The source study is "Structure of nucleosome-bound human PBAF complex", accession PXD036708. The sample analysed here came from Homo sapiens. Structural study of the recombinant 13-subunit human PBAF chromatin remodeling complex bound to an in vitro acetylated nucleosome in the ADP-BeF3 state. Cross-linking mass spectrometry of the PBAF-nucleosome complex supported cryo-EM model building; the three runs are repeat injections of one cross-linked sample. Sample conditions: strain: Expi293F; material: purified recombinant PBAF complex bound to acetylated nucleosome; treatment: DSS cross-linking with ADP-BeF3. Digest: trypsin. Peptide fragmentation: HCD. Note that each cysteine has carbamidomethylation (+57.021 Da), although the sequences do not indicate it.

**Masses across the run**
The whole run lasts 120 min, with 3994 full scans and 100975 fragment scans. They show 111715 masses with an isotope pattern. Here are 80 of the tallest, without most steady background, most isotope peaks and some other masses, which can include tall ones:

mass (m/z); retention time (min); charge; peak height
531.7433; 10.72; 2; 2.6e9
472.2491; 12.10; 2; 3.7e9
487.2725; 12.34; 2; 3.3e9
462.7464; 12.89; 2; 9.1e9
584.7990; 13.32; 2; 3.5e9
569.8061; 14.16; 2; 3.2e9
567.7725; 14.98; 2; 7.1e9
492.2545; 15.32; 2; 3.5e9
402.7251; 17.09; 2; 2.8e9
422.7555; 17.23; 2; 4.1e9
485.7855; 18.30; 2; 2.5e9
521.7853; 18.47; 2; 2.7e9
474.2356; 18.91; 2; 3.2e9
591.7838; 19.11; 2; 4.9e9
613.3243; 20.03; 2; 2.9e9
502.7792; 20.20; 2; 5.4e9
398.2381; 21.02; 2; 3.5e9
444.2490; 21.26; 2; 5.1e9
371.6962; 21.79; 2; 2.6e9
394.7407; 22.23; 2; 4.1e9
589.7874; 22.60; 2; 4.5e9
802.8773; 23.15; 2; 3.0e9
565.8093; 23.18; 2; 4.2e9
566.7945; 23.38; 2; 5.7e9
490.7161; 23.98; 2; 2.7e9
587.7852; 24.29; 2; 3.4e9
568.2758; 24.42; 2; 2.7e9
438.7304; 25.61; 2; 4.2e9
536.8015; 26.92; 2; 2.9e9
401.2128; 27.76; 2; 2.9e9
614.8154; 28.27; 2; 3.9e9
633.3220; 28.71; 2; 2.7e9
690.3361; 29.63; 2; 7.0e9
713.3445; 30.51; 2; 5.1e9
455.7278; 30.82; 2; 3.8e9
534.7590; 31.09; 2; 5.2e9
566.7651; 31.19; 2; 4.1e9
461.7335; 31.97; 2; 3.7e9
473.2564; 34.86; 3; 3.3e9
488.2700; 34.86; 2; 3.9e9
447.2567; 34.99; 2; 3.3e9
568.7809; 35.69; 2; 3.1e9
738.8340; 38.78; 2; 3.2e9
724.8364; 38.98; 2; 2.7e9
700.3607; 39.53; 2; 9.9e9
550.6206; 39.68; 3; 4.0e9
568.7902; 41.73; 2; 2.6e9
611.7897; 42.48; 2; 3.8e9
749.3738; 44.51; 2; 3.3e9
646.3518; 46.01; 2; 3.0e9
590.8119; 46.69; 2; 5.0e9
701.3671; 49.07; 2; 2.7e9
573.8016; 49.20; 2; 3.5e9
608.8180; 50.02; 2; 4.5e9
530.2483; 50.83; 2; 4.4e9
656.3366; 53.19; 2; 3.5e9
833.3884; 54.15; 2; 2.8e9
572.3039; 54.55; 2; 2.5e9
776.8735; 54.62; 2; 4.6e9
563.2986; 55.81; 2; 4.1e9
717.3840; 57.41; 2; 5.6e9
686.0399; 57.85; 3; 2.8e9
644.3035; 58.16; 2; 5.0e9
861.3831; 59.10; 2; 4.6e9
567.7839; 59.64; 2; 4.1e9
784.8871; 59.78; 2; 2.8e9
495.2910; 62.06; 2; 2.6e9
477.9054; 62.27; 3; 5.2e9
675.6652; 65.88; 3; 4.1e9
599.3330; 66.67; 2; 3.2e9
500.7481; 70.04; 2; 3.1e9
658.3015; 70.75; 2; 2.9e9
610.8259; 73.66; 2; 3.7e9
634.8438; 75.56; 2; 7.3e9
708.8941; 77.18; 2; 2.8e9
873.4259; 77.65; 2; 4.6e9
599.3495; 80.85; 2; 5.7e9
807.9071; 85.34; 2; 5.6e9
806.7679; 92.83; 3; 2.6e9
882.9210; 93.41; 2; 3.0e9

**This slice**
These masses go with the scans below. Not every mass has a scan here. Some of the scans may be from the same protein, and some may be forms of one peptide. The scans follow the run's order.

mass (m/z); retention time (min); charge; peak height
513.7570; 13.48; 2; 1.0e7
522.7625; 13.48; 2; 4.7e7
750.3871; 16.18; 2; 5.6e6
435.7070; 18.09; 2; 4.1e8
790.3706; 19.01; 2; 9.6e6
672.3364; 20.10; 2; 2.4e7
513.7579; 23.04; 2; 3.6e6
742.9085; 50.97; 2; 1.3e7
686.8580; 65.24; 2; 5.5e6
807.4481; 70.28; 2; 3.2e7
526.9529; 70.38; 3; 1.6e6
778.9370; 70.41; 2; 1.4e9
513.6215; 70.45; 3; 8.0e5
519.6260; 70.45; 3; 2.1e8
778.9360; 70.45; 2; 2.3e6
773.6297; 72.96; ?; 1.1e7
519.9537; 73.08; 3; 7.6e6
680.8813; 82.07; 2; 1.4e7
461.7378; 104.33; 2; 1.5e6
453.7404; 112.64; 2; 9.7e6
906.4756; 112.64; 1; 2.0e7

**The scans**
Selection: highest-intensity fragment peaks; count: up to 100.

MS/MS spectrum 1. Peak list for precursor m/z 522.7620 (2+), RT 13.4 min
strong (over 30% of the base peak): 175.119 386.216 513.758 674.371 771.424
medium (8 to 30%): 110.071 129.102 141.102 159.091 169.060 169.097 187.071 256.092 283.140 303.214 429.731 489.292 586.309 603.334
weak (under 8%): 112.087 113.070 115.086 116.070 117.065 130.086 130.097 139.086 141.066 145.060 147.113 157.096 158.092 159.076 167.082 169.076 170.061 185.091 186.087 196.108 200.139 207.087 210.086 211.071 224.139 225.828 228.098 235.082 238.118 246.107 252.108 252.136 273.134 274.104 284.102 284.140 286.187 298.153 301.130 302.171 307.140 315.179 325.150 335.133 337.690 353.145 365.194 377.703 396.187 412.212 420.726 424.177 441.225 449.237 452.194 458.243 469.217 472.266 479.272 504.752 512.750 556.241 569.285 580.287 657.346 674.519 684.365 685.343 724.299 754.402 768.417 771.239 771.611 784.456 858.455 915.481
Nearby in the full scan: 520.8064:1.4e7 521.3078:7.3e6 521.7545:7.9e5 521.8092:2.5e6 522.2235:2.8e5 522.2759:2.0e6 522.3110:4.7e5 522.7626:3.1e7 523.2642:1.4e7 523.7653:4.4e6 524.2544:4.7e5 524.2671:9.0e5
Marked peaks:
175.12,y1
303.21,y2
489.29,y3
603.33,y4
302.17,y4++
674.37,y5
337.69,y5++
771.42,y6
386.22,y6++
858.46,y7
429.73,y7++
915.48,y8
458.24,y8++
187.07,b2
274.10,b3
158.09,y1-NH3
286.19,y2-NH3
472.27,y3-NH3
586.31,y4-NH3
657.35,y5-NH3
754.40,y6-NH3
377.70,y6-NH3++
420.73,y7-H2O++
449.24,y8-H2O++
169.06,b2-H2O
256.09,b3-H2O
353.15,b4-H2O
424.18,b5-H2O
724.30,b7-H2O
159.08,a2
246.11,a3
513.76,p-H2O++
117.07,internal GS-CO
141.10,internal PA-CO
145.06,internal GS
157.10,internal SP-CO
167.08,internal SP-H2O
169.10,internal PA
185.09,internal SP
186.09,internal AN
273.13,internal NW-CO
283.14,internal PAN
301.13,internal NW
315.18,internal WK
469.22,internal PANW
112.09,immonium R-NH3
159.09,immonium W
170.06,b2-H2O M+1
ID: EGSPANWKR
How sure: 99%
Source protein: Actin-like protein 6A (ACTL6A, O96019)

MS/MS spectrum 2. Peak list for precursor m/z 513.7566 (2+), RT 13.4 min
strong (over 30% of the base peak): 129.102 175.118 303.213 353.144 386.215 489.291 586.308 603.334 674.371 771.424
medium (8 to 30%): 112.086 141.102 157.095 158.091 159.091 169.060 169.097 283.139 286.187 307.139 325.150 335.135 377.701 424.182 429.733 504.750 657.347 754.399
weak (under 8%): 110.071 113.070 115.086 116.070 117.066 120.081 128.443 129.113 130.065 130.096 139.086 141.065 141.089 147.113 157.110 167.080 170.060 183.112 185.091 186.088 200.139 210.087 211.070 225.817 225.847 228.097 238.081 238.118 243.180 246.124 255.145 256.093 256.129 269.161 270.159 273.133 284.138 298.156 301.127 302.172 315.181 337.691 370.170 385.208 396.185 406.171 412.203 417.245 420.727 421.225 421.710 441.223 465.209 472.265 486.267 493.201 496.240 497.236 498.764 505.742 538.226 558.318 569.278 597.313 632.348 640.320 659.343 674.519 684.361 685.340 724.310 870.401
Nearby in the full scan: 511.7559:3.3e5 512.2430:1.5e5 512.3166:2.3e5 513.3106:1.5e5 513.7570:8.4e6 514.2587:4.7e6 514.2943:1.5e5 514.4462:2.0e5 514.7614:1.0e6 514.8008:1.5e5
Against scan 1, the neutral mass is about 18.01 Da lighter. The peaks in common include that scan's y3, y4, y4++, y5, y5++, y6, y6++ and y7++. Moved by the same mass: that scan's b2 to 169.06, b3 to 256.09.
Marked peaks:
175.12,y1
303.21,y2
489.29,y3
603.33,y4
302.17,y4++
674.37,y5
337.69,y5++
771.42,y6
386.22,y6++
429.73,y7++
169.06,b2
256.09,b3
353.14,b4
424.18,b5
538.23,b6
724.31,b7
157.11,y1-H2O
158.09,y1-NH3
286.19,y2-NH3
472.27,y3-NH3
586.31,y4-NH3
657.35,y5-NH3
754.40,y6-NH3
377.70,y6-NH3++
420.73,y7-H2O++
238.08,b3-H2O
335.14,b4-H2O
406.17,b5-H2O
141.07,a2
228.10,a3
325.15,a4
396.19,a5
504.75,p-H2O++
141.10,internal PA-CO
157.10,internal SP-CO
167.08,internal SP-H2O
169.10,internal PA
185.09,internal SP
186.09,internal AN
238.12,internal SPA-H2O
256.13,internal SPA
273.13,internal NW-CO
283.14,internal PAN
301.13,internal NW
315.18,internal WK
370.17,internal SPAN
597.31,internal PANWK
112.09,immonium R-NH3
129.11,immonium R
159.09,immonium W
421.23,y7-H2O++ M+1
ID: [-18.0106]-EGSPANWKR
How sure: 75%
Lower-ranked matches: none of these (confidence 25%)
Source protein: Actin-like protein 6A (ACTL6A, O96019), if the peptide is right

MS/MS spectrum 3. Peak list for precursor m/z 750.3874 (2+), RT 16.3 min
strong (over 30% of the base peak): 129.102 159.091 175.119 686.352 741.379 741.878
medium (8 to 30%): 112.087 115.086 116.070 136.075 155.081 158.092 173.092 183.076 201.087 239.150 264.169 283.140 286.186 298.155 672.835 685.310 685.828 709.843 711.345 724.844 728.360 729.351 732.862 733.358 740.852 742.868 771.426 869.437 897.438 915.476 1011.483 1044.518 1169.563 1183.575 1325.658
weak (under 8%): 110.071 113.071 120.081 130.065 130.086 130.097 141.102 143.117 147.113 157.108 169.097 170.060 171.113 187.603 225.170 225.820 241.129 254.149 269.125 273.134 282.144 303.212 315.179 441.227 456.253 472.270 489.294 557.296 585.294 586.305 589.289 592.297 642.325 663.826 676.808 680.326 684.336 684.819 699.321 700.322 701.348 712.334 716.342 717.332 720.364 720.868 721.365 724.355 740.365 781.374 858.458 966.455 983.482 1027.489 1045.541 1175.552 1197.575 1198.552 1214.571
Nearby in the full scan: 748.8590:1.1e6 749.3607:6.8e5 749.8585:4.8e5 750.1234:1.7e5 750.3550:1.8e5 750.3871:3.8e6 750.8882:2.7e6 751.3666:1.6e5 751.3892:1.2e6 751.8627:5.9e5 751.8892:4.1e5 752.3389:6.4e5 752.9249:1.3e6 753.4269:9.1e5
Relative to scan 1, the neutral mass is about 455.25 Da heavier. Shared peaks include scan 1's y1, y2, y3, y6, y7 and y8. Shifted by that mass: that scan's b2 to 642.33 (b6 here), b3 to 729.35 (b7 here).
Marked peaks:
175.12,y1
303.21,y2
489.29,y3
771.43,y6
858.46,y7
915.48,y8
1044.52,y9
201.09,b2
456.25,b4
585.29,b5
642.33,b6
729.35,b7
897.44,b9
1011.48,b10
1197.58,b11
1325.66,b12
157.11,y1-H2O
158.09,y1-NH3
286.19,y2-NH3
472.27,y3-NH3
586.31,y4-NH3
1027.49,y9-NH3
592.30,y10-NH3++
183.08,b2-H2O
282.14,b3-H2O
711.35,b7-H2O
712.33,b7-NH3
173.09,a2
983.48,a10
1169.56,a11
741.38,p-H2O++
741.88,p-NH3++
141.10,internal PA-CO
143.12,internal AV-CO
169.10,internal PA
171.11,internal AV
283.14,internal PAN
315.18,internal WK
112.09,immonium R-NH3
159.09,immonium W
ID: EAVREGSPANWKR
How sure: 99%
Source protein: Actin-like protein 6A (ACTL6A, O96019)

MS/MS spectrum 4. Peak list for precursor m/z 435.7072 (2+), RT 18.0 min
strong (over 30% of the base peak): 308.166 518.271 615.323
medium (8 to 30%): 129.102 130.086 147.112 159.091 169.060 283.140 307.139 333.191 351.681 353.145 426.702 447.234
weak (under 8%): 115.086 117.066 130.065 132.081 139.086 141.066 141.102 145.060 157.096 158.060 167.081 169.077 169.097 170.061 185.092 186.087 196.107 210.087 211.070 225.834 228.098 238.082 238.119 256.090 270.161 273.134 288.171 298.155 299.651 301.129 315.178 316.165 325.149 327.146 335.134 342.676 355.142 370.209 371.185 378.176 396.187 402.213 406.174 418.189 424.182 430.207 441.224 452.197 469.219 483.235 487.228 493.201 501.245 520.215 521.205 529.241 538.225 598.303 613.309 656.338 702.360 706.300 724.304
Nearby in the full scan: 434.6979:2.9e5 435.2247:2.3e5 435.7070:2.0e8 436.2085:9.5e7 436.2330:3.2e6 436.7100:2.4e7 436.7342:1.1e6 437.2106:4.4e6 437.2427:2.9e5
Marked peaks:
147.11,y1
333.19,y2
447.23,y3
518.27,y4
615.32,y5
308.17,y5++
702.36,y6
351.68,y6++
169.06,b2
256.09,b3
353.15,b4
424.18,b5
538.23,b6
724.30,b7
129.10,y1-H2O
130.09,y1-NH3
315.18,y2-H2O
316.17,y2-NH3
430.21,y3-NH3
501.25,y4-NH3
598.30,y5-NH3
299.65,y5-NH3++
342.68,y6-H2O++
371.19,y7-H2O++
238.08,b3-H2O
335.13,b4-H2O
406.17,b5-H2O
520.22,b6-H2O
141.07,a2
228.10,a3
325.15,a4
396.19,a5
426.70,p-H2O++
117.07,internal GS-CO
141.10,internal PA-CO
145.06,internal GS
157.10,internal SP-CO
167.08,internal SP-H2O
169.10,internal PA
185.09,internal SP
186.09,internal AN
273.13,internal NW-CO
283.14,internal PAN
301.13,internal NW
469.22,internal PANW
159.09,immonium W
ID: [-18.0106]-EGSPANWK
How sure: 75%
Lower-ranked matches: none of these (confidence 25%)
Source protein: Actin-like protein 6A (ACTL6A, O96019), if the peptide is right

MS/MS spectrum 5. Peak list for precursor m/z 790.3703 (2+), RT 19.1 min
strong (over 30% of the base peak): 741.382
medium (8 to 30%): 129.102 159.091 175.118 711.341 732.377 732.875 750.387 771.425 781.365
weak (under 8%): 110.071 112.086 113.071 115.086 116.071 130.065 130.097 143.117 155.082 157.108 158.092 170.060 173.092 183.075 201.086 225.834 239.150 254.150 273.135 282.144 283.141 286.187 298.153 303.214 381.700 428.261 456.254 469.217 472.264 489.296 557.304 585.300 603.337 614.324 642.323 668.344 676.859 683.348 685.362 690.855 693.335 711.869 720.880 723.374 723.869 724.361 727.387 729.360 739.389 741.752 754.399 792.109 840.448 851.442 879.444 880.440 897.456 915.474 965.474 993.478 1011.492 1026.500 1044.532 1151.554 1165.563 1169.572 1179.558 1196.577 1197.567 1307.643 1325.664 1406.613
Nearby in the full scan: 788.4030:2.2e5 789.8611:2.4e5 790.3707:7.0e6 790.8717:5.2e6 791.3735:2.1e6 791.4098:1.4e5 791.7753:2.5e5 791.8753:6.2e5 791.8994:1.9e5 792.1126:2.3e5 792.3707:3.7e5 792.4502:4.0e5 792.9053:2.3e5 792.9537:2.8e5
Relative to scan 3, this peptide measures about 79.97 Da heavier. Shared peaks include scan 3's b2, b4, b5, b6, y1, y2, y3 and y6.
Marked peaks:
175.12,y1
303.21,y2
489.30,y3
603.34,y4
771.43,y6
201.09,b2
456.25,b4
585.30,b5
642.32,b6
157.11,y1-H2O
158.09,y1-NH3
286.19,y2-NH3
472.26,y3-NH3
754.40,y6-NH3
840.45,y7-H3PO4
897.46,y8-H3PO4
1026.50,y9-H3PO4
676.86,y12-H3PO4++
183.08,b2-H2O
282.14,b3-H2O
711.34,b7-H3PO4
879.44,b9-H3PO4
993.48,b10-H3PO4
1179.56,b11-H3PO4
1307.64,b12-H3PO4
173.09,a2
428.26,a4
557.30,a5
614.32,a6
741.38,p-H3PO4++
781.37,p-H2O++
283.14,internal PAN
469.22,internal PANW
112.09,immonium R-NH3
159.09,immonium W
ID: EAVREGS[+79.9663]PANWKR
How sure: 99%
Source protein: Actin-like protein 6A (ACTL6A, O96019)

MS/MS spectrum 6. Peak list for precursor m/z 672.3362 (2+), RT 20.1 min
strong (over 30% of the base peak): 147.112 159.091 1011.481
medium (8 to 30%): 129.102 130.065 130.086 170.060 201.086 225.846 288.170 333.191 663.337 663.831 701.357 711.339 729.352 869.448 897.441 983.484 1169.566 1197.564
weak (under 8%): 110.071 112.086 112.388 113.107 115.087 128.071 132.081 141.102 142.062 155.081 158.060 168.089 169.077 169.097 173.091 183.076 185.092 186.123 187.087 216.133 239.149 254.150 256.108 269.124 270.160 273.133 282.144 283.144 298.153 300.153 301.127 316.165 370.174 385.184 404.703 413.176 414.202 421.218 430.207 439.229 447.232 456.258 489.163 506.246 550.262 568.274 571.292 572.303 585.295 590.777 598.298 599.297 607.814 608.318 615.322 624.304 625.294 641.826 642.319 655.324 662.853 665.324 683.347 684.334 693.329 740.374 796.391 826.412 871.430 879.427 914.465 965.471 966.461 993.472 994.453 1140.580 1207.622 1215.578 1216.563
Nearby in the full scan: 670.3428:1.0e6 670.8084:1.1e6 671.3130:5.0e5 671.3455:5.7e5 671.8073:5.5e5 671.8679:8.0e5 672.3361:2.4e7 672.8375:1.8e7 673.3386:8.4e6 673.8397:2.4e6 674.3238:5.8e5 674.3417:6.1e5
Relative to scan 3, the neutral mass is about 156.10 Da lighter. Recurring here: scan 3's b2, b4, b5, b6, b7, b9, b10 and b11. Moved by the same mass: that scan's y2 to 147.11 (y1 here), y3 to 333.19 (y2 here), y6 to 615.32 (y5 here).
Marked peaks:
147.11,y1
333.19,y2
447.23,y3
615.32,y5
572.30,y10++
607.81,y11++
201.09,b2
300.15,b3
456.26,b4
585.30,b5
642.32,b6
729.35,b7
826.41,b8
897.44,b9
1011.48,b10
506.25,b10++
1197.56,b11
129.10,y1-H2O
130.09,y1-NH3
316.17,y2-NH3
430.21,y3-NH3
598.30,y5-NH3
684.33,y6-H2O
183.08,b2-H2O
282.14,b3-H2O
439.23,b4-NH3
568.27,b5-NH3
624.30,b6-H2O
625.29,b6-NH3
711.34,b7-H2O
404.70,b8-H2O++
879.43,b9-H2O
993.47,b10-H2O
994.45,b10-NH3
590.78,b11-NH3++
173.09,a2
701.36,a7
869.45,a9
983.48,a10
1169.57,a11
663.34,p-H2O++
663.83,p-NH3++
141.10,internal PA-CO
169.10,internal PA
185.09,internal SP
273.13,internal NW-CO
301.13,internal NW
370.17,internal SPAN
112.09,immonium R-NH3
159.09,immonium W
ID: EAVREGSPANWK
How sure: 99%
Source protein: Actin-like protein 6A (ACTL6A, O96019)

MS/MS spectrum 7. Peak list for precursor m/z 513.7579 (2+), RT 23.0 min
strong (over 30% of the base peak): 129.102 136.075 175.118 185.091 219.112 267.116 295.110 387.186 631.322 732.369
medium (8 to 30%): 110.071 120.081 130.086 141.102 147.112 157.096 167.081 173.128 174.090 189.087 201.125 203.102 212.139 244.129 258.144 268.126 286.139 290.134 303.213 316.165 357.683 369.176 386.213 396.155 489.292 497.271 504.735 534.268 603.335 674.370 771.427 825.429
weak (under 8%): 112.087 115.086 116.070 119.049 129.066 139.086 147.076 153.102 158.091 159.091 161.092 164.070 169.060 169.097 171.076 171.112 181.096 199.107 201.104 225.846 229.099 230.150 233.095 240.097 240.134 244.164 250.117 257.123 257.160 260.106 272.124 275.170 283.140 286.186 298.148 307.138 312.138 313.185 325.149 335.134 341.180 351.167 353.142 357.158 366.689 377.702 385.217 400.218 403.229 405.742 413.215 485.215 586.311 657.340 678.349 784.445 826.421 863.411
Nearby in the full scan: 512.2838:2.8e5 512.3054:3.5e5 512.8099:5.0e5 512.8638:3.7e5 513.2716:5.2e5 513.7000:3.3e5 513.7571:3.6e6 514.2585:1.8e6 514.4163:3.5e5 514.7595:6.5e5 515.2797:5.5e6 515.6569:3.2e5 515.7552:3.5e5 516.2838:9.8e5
Marked peaks:
175.12,y1
303.21,y2
489.29,y3
603.34,y4
674.37,y5
771.43,y6
386.21,y6++
169.06,b2
353.14,b4
158.09,y1-NH3
286.19,y2-NH3
586.31,y4-NH3
657.34,y5-NH3
377.70,y6-NH3++
335.13,b4-H2O
325.15,a4
112.09,immonium R-NH3
159.09,immonium W
ID: [-18.0106]-EGSPANWKR
How sure: 25%
Lower-ranked matches: none of these (confidence 75%)
Source protein: Actin-like protein 6A (ACTL6A, O96019), if the peptide is right

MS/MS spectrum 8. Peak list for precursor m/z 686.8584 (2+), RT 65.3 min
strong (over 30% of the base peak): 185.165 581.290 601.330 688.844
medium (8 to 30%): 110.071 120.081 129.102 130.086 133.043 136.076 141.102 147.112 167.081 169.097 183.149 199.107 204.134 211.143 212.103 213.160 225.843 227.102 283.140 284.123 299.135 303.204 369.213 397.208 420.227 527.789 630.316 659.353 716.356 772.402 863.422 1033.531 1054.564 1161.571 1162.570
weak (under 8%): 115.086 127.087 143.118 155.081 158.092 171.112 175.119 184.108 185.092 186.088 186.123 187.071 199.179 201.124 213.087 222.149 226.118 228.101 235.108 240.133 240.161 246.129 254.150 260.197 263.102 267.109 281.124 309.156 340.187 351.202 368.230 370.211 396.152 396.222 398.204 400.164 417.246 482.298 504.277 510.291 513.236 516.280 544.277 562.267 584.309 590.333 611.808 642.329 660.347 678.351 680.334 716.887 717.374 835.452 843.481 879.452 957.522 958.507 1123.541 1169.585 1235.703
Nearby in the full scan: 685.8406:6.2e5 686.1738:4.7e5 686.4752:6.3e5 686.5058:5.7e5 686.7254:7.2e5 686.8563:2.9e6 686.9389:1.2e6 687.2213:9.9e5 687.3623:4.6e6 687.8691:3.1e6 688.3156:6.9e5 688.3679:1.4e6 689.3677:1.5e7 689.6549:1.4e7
Marked peaks: none
ID: none found

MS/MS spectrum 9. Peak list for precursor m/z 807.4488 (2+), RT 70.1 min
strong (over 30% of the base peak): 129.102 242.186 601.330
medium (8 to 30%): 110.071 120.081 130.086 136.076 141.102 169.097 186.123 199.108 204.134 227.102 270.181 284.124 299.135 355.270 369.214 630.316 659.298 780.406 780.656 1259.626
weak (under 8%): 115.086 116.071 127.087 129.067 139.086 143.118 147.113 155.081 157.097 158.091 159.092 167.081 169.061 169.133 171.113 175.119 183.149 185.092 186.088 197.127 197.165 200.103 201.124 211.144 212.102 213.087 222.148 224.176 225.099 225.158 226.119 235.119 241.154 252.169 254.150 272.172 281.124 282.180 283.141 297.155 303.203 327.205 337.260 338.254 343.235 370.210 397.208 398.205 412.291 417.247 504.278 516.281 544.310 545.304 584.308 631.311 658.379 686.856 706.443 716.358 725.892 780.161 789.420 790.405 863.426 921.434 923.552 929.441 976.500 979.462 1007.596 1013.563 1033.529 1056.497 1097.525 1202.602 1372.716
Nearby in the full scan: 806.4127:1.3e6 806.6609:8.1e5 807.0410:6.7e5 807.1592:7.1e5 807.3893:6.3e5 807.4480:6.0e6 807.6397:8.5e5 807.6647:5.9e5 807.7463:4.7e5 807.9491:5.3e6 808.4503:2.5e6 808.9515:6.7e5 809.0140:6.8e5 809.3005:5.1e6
Marked peaks: none
ID: no reliable match

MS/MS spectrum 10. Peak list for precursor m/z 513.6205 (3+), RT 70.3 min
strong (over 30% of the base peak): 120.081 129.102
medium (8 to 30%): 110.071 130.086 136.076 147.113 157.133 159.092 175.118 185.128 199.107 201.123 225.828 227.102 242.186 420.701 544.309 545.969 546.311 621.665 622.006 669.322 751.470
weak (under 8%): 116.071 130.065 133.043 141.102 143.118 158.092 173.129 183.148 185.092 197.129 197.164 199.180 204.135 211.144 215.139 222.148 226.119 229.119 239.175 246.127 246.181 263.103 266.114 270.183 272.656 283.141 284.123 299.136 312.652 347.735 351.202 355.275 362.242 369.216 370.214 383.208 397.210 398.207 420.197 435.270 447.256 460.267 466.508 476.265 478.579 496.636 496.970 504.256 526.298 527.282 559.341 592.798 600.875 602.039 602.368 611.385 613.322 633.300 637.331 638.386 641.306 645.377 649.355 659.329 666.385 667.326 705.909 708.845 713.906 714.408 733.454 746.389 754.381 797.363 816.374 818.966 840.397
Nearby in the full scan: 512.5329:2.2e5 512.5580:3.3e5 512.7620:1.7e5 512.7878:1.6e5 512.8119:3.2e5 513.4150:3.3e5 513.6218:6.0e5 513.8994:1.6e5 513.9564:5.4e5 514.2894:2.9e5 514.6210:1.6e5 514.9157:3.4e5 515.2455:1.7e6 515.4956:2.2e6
Marked peaks: none
ID: none found

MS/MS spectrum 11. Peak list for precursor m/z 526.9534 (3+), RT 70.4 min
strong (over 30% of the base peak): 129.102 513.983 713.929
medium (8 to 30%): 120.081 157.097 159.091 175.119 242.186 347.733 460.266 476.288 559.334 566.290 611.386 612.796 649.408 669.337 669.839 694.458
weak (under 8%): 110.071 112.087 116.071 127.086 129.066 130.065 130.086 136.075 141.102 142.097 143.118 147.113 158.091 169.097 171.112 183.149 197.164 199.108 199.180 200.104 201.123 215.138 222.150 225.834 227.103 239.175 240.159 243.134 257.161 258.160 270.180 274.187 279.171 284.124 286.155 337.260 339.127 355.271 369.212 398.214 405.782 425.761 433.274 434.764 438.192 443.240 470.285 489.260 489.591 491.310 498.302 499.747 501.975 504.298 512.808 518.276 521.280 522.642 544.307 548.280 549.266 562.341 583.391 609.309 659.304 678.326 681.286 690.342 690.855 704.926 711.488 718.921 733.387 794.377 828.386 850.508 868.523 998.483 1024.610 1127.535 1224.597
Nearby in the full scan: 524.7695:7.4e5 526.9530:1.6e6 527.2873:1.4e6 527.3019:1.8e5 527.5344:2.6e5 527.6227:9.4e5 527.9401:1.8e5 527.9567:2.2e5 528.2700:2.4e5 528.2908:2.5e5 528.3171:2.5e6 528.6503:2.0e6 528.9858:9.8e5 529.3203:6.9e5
Marked peaks:
147.11,y1
544.31,y5
828.39,y7
998.48,y9
499.75,y9++
1127.54,y10
1224.60,y11
612.80,y11++
669.34,y12++
733.39,y13++
489.26,y13+++
242.19,b2
355.27,b3
518.28,b9++
129.10,y1-H2O
130.09,y1-NH3
337.26,b3-H2O
521.28,p-NH3+++
120.08,immonium F
489.59,y13+++ M+1
669.84,y12++ M+1
ID: LKIPEGLFDPSNVK, carrying a sodium ion in place of a proton (+21.982 Da) at an undetermined site
How sure: 90%
Source protein: Actin-like protein 6A (ACTL6A, O96019)

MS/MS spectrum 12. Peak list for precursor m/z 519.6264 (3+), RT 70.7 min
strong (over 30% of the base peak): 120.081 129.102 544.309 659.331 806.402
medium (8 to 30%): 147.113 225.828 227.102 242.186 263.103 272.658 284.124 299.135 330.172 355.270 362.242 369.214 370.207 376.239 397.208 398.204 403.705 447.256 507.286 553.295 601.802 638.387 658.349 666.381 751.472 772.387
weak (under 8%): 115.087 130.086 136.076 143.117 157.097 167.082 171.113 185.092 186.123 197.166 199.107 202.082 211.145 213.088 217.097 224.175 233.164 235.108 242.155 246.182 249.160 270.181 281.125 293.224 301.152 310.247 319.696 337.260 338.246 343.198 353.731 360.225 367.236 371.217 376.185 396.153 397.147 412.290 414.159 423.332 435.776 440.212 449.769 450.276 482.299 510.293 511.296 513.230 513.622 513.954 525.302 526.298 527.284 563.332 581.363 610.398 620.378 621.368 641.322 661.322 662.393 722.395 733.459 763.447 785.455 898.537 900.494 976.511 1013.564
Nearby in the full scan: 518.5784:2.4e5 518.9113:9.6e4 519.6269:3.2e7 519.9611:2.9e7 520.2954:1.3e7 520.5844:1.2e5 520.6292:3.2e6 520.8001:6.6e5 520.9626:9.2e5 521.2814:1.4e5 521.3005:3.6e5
Against scan 11, this peptide measures about 21.98 Da lighter. Recurring here: scan 11's b2, b3, y1 and y5. Shifted by that mass, divided by the ion's charge: scan 11's b9++ to 507.29, y7 to 806.40, y9 to 976.51, y11++ to 601.80, y12++ to 658.35.
Marked peaks:
147.11,y1
246.18,y2
360.23,y3
447.26,y4
544.31,y5
272.66,y5++
659.33,y6
330.17,y6++
806.40,y7
403.71,y7++
976.51,y9
601.80,y11++
658.35,y12++
722.40,y13++
242.19,b2
355.27,b3
581.36,b5
638.39,b6
319.70,b6++
751.47,b7
376.24,b7++
898.54,b8
449.77,b8++
1013.56,b9
507.29,b9++
129.10,y1-H2O
130.09,y1-NH3
343.20,y3-NH3
526.30,y5-H2O
527.28,y5-NH3
641.32,y6-H2O
224.18,b2-H2O
337.26,b3-H2O
338.25,b3-NH3
620.38,b6-H2O
733.46,b7-H2O
367.24,b7-H2O++
513.62,p-H2O+++
513.95,p-NH3+++
143.12,internal GL-CO
157.10,internal PS-CO
167.08,internal PS-H2O
171.11,internal GL
185.09,internal PS
199.11,internal PE-CO
202.08,internal SN
211.15,internal IP
213.09,internal DP
227.10,internal PE
235.11,internal FD-CO
263.10,internal FD
281.13,internal PSN-H2O
284.12,internal PEG
299.14,internal PSN
301.15,internal SNV
376.19,internal LFD
397.21,internal IPEG
398.20,internal PSNV
414.16,internal DPSN
120.08,immonium F
ID: LKIPEGLFDPSNVK
How sure: 99%
Source protein: Actin-like protein 6A (ACTL6A, O96019)

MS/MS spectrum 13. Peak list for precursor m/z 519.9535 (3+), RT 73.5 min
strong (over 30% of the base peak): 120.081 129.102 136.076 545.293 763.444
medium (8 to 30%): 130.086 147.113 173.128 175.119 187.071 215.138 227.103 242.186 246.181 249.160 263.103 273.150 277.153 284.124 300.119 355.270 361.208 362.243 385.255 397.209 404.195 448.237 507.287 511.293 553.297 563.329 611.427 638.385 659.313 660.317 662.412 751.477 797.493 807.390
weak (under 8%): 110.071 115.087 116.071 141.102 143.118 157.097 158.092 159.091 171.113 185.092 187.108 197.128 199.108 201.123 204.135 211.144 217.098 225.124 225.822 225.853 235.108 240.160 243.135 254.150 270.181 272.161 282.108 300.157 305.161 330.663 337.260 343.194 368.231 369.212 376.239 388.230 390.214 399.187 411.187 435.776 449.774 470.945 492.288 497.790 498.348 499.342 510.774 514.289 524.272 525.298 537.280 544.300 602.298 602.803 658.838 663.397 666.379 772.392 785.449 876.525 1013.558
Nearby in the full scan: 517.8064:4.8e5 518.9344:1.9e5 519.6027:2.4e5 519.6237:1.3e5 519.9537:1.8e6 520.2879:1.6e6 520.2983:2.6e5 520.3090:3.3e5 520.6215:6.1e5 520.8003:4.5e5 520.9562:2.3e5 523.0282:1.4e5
Relative to scan 12, this peptide measures about 0.98 Da heavier. The peaks in common include scan 12's b6, b7, b7++, b8++, b9, b9++, y1 and y2. Shifted by that mass, divided by the ion's charge: scan 12's y3 to 361.21, y4 to 448.24, y5 to 545.29, y5++ to 273.15, y6 to 660.32.
Marked peaks:
147.11,y1
246.18,y2
361.21,y3
448.24,y4
545.29,y5
273.15,y5++
660.32,y6
330.66,y6++
807.39,y7
404.20,y7++
602.30,y11++
658.84,y12++
242.19,b2
355.27,b3
638.39,b6
751.48,b7
376.24,b7++
449.77,b8++
1013.56,b9
507.29,b9++
129.10,y1-H2O
130.09,y1-NH3
337.26,b3-H2O
282.11,internal DPS-H2O
284.12,internal PEG
300.12,internal DPS
300.16,internal EGL
397.21,internal IPEG
399.19,internal PSN[+0.9840]V
120.08,immonium F
602.80,y11++ M+1
ID: LKIPEGLFDPSN[+0.9840]VK
How sure: 99%
Source protein: Actin-like protein 6A (ACTL6A, O96019)

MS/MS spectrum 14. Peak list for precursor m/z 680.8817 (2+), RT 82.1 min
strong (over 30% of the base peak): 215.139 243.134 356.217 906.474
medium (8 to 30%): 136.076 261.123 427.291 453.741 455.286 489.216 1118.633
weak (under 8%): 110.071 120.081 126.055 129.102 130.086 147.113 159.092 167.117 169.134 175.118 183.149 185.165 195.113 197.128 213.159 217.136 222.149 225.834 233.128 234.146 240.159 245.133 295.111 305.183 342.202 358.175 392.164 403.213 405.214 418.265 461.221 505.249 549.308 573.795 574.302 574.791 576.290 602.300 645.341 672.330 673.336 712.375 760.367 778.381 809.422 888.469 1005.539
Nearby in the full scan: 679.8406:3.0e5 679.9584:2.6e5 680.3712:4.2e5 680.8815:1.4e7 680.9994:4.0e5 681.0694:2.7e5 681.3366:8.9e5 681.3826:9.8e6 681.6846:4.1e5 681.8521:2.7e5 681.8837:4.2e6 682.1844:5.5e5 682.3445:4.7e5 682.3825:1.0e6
Marked peaks:
147.11,y1
234.15,y2
305.18,y3
418.27,y4
549.31,y5
712.38,y6
809.42,y7
405.21,y7++
906.47,y8
453.74,y8++
1005.54,y9
1118.63,y10
243.13,b2
356.22,b3
455.29,b4
129.10,y1-H2O
130.09,y1-NH3
888.47,y8-H2O
215.14,a2
427.29,a4
167.12,internal PP-CO
169.13,internal VP-CO
185.17,internal LV-CO
195.11,internal PP
197.13,internal VP
213.16,internal LV
217.14,internal MI-CO
233.13,internal PY-CO
245.13,internal MI
261.12,internal PY
295.11,internal YM
342.20,internal ELV
358.18,internal PPY
392.16,internal PYM
489.22,internal PPYM
505.25,internal PYMI
602.30,internal PPYMI
673.34,internal PPYMIA
136.08,immonium Y
ID: IELVPPYMIASK
How sure: 99%
Source protein: Actin-like protein 6A (ACTL6A, O96019)

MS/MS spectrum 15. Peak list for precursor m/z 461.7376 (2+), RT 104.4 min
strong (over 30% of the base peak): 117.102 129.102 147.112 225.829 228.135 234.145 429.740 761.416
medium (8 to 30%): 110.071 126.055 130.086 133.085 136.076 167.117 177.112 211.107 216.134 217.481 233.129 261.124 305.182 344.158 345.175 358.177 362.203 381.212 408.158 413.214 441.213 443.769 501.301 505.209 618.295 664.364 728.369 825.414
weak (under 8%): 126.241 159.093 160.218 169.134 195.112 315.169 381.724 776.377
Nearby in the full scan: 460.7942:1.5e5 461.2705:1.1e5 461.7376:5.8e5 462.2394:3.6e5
Compared with scan 14, this peptide measures about 438.29 Da lighter. Shared peaks include scan 14's y1, y2 and y3.
Marked peaks:
147.11,y1
234.15,y2
305.18,y3
728.37,y6
825.41,y7
413.21,y7++
195.11,b2
358.18,b3
505.21,b4
618.30,b5
776.38,b7
129.10,y1-H2O
130.09,y1-NH3
216.13,y2-H2O
501.30,y5-CH4SO
664.36,y6-CH4SO
761.42,y7-CH4SO
381.21,y7-CH4SO++
441.21,b4-CH4SO
167.12,a2
429.74,p-CH4SO++
408.16,internal PYM[+15.9949]
136.08,immonium Y
ID: PPYM[+15.9949]IASK
How sure: 99%
Source protein: Actin-like protein 6A (ACTL6A, O96019)

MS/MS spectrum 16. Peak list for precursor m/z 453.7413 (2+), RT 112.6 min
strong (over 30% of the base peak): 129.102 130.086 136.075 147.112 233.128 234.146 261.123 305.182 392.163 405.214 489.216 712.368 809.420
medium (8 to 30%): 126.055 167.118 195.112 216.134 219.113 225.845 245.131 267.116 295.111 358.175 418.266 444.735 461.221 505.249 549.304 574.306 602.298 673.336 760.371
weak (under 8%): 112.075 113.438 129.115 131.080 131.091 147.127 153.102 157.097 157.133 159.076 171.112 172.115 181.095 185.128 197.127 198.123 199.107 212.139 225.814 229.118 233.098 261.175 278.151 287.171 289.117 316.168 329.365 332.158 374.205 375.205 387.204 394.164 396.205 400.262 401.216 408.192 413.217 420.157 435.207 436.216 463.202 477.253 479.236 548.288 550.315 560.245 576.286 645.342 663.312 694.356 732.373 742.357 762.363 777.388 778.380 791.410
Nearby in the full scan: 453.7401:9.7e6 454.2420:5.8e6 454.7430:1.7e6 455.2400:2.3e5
Relative to scan 15, this peptide measures about 15.99 Da lighter. Shared peaks include that scan's b2, b3, y1, y2 and y3. Moved by the same mass: scan 15's b4 to 489.22, b5 to 602.30, b7 to 760.37, y6 to 712.37, y7 to 809.42.
Marked peaks:
147.11,y1
234.15,y2
305.18,y3
418.27,y4
549.30,y5
712.37,y6
809.42,y7
405.21,y7++
195.11,b2
358.18,b3
489.22,b4
602.30,b5
673.34,b6
760.37,b7
129.10,y1-H2O
130.09,y1-NH3
216.13,y2-H2O
287.17,y3-H2O
694.36,y6-H2O
791.41,y7-H2O
396.21,y7-H2O++
742.36,b7-H2O
167.12,a2
461.22,a4
574.31,a5
645.34,a6
732.37,a7
444.74,p-H2O++
131.08,internal AS-CO
157.13,internal IA-CO
159.08,internal AS
185.13,internal IA
233.13,internal PY-CO
245.13,internal MI
261.12,internal PY
267.12,internal YM-CO
295.11,internal YM
316.17,internal MIA
392.16,internal PYM
408.19,internal YMI
505.25,internal PYMI
576.29,internal PYMIA
663.31,internal PYMIAS
136.08,immonium Y
131.09,y1-NH3 M+1
ID: PPYMIASK
How sure: 99%
Source protein: Actin-like protein 6A (ACTL6A, O96019)

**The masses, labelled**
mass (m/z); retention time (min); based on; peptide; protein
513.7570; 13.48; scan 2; [-18.0106]-EGSPANWKR (uncertain); ACTL6A, if the peptide is right
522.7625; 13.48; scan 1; EGSPANWKR; ACTL6A
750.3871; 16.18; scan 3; EAVREGSPANWKR; ACTL6A
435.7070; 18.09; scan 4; [-18.0106]-EGSPANWK (uncertain); ACTL6A, if the peptide is right
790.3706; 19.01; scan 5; EAVREGS[+79.9663]PANWKR; ACTL6A
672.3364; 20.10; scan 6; EAVREGSPANWK; ACTL6A
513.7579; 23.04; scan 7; [-18.0106]-EGSPANWKR (only a guess); ACTL6A, if the peptide is right
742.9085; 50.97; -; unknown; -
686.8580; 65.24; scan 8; unknown; -
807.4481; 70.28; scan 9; unknown; -
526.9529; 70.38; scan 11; LKIPEGLFDPSNVK with a sodium ion in place of a proton (+21.982 Da) (unlocalised); ACTL6A
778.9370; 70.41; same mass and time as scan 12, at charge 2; LKIPEGLFDPSNVK; ACTL6A
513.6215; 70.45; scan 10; unknown; -
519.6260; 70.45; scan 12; LKIPEGLFDPSNVK; ACTL6A
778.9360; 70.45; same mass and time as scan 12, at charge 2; LKIPEGLFDPSNVK; ACTL6A
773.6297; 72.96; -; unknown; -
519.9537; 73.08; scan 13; LKIPEGLFDPSN[+0.9840]VK; ACTL6A
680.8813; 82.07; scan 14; IELVPPYMIASK; ACTL6A
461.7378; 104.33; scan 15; PPYM[+15.9949]IASK; ACTL6A
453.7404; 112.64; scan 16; PPYMIASK; ACTL6A
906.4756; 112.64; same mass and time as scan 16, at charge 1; PPYMIASK; ACTL6A

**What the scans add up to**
- Scans 1, 3, 5, 6, 11, 12, 13, 14, 15 and 16: 6 peptides of Actin-like protein 6A (ACTL6A, O96019). These scans cover residues 215-239 and 302-315 of its 429 residues. Scans 2, 4 and 7 may belong here too.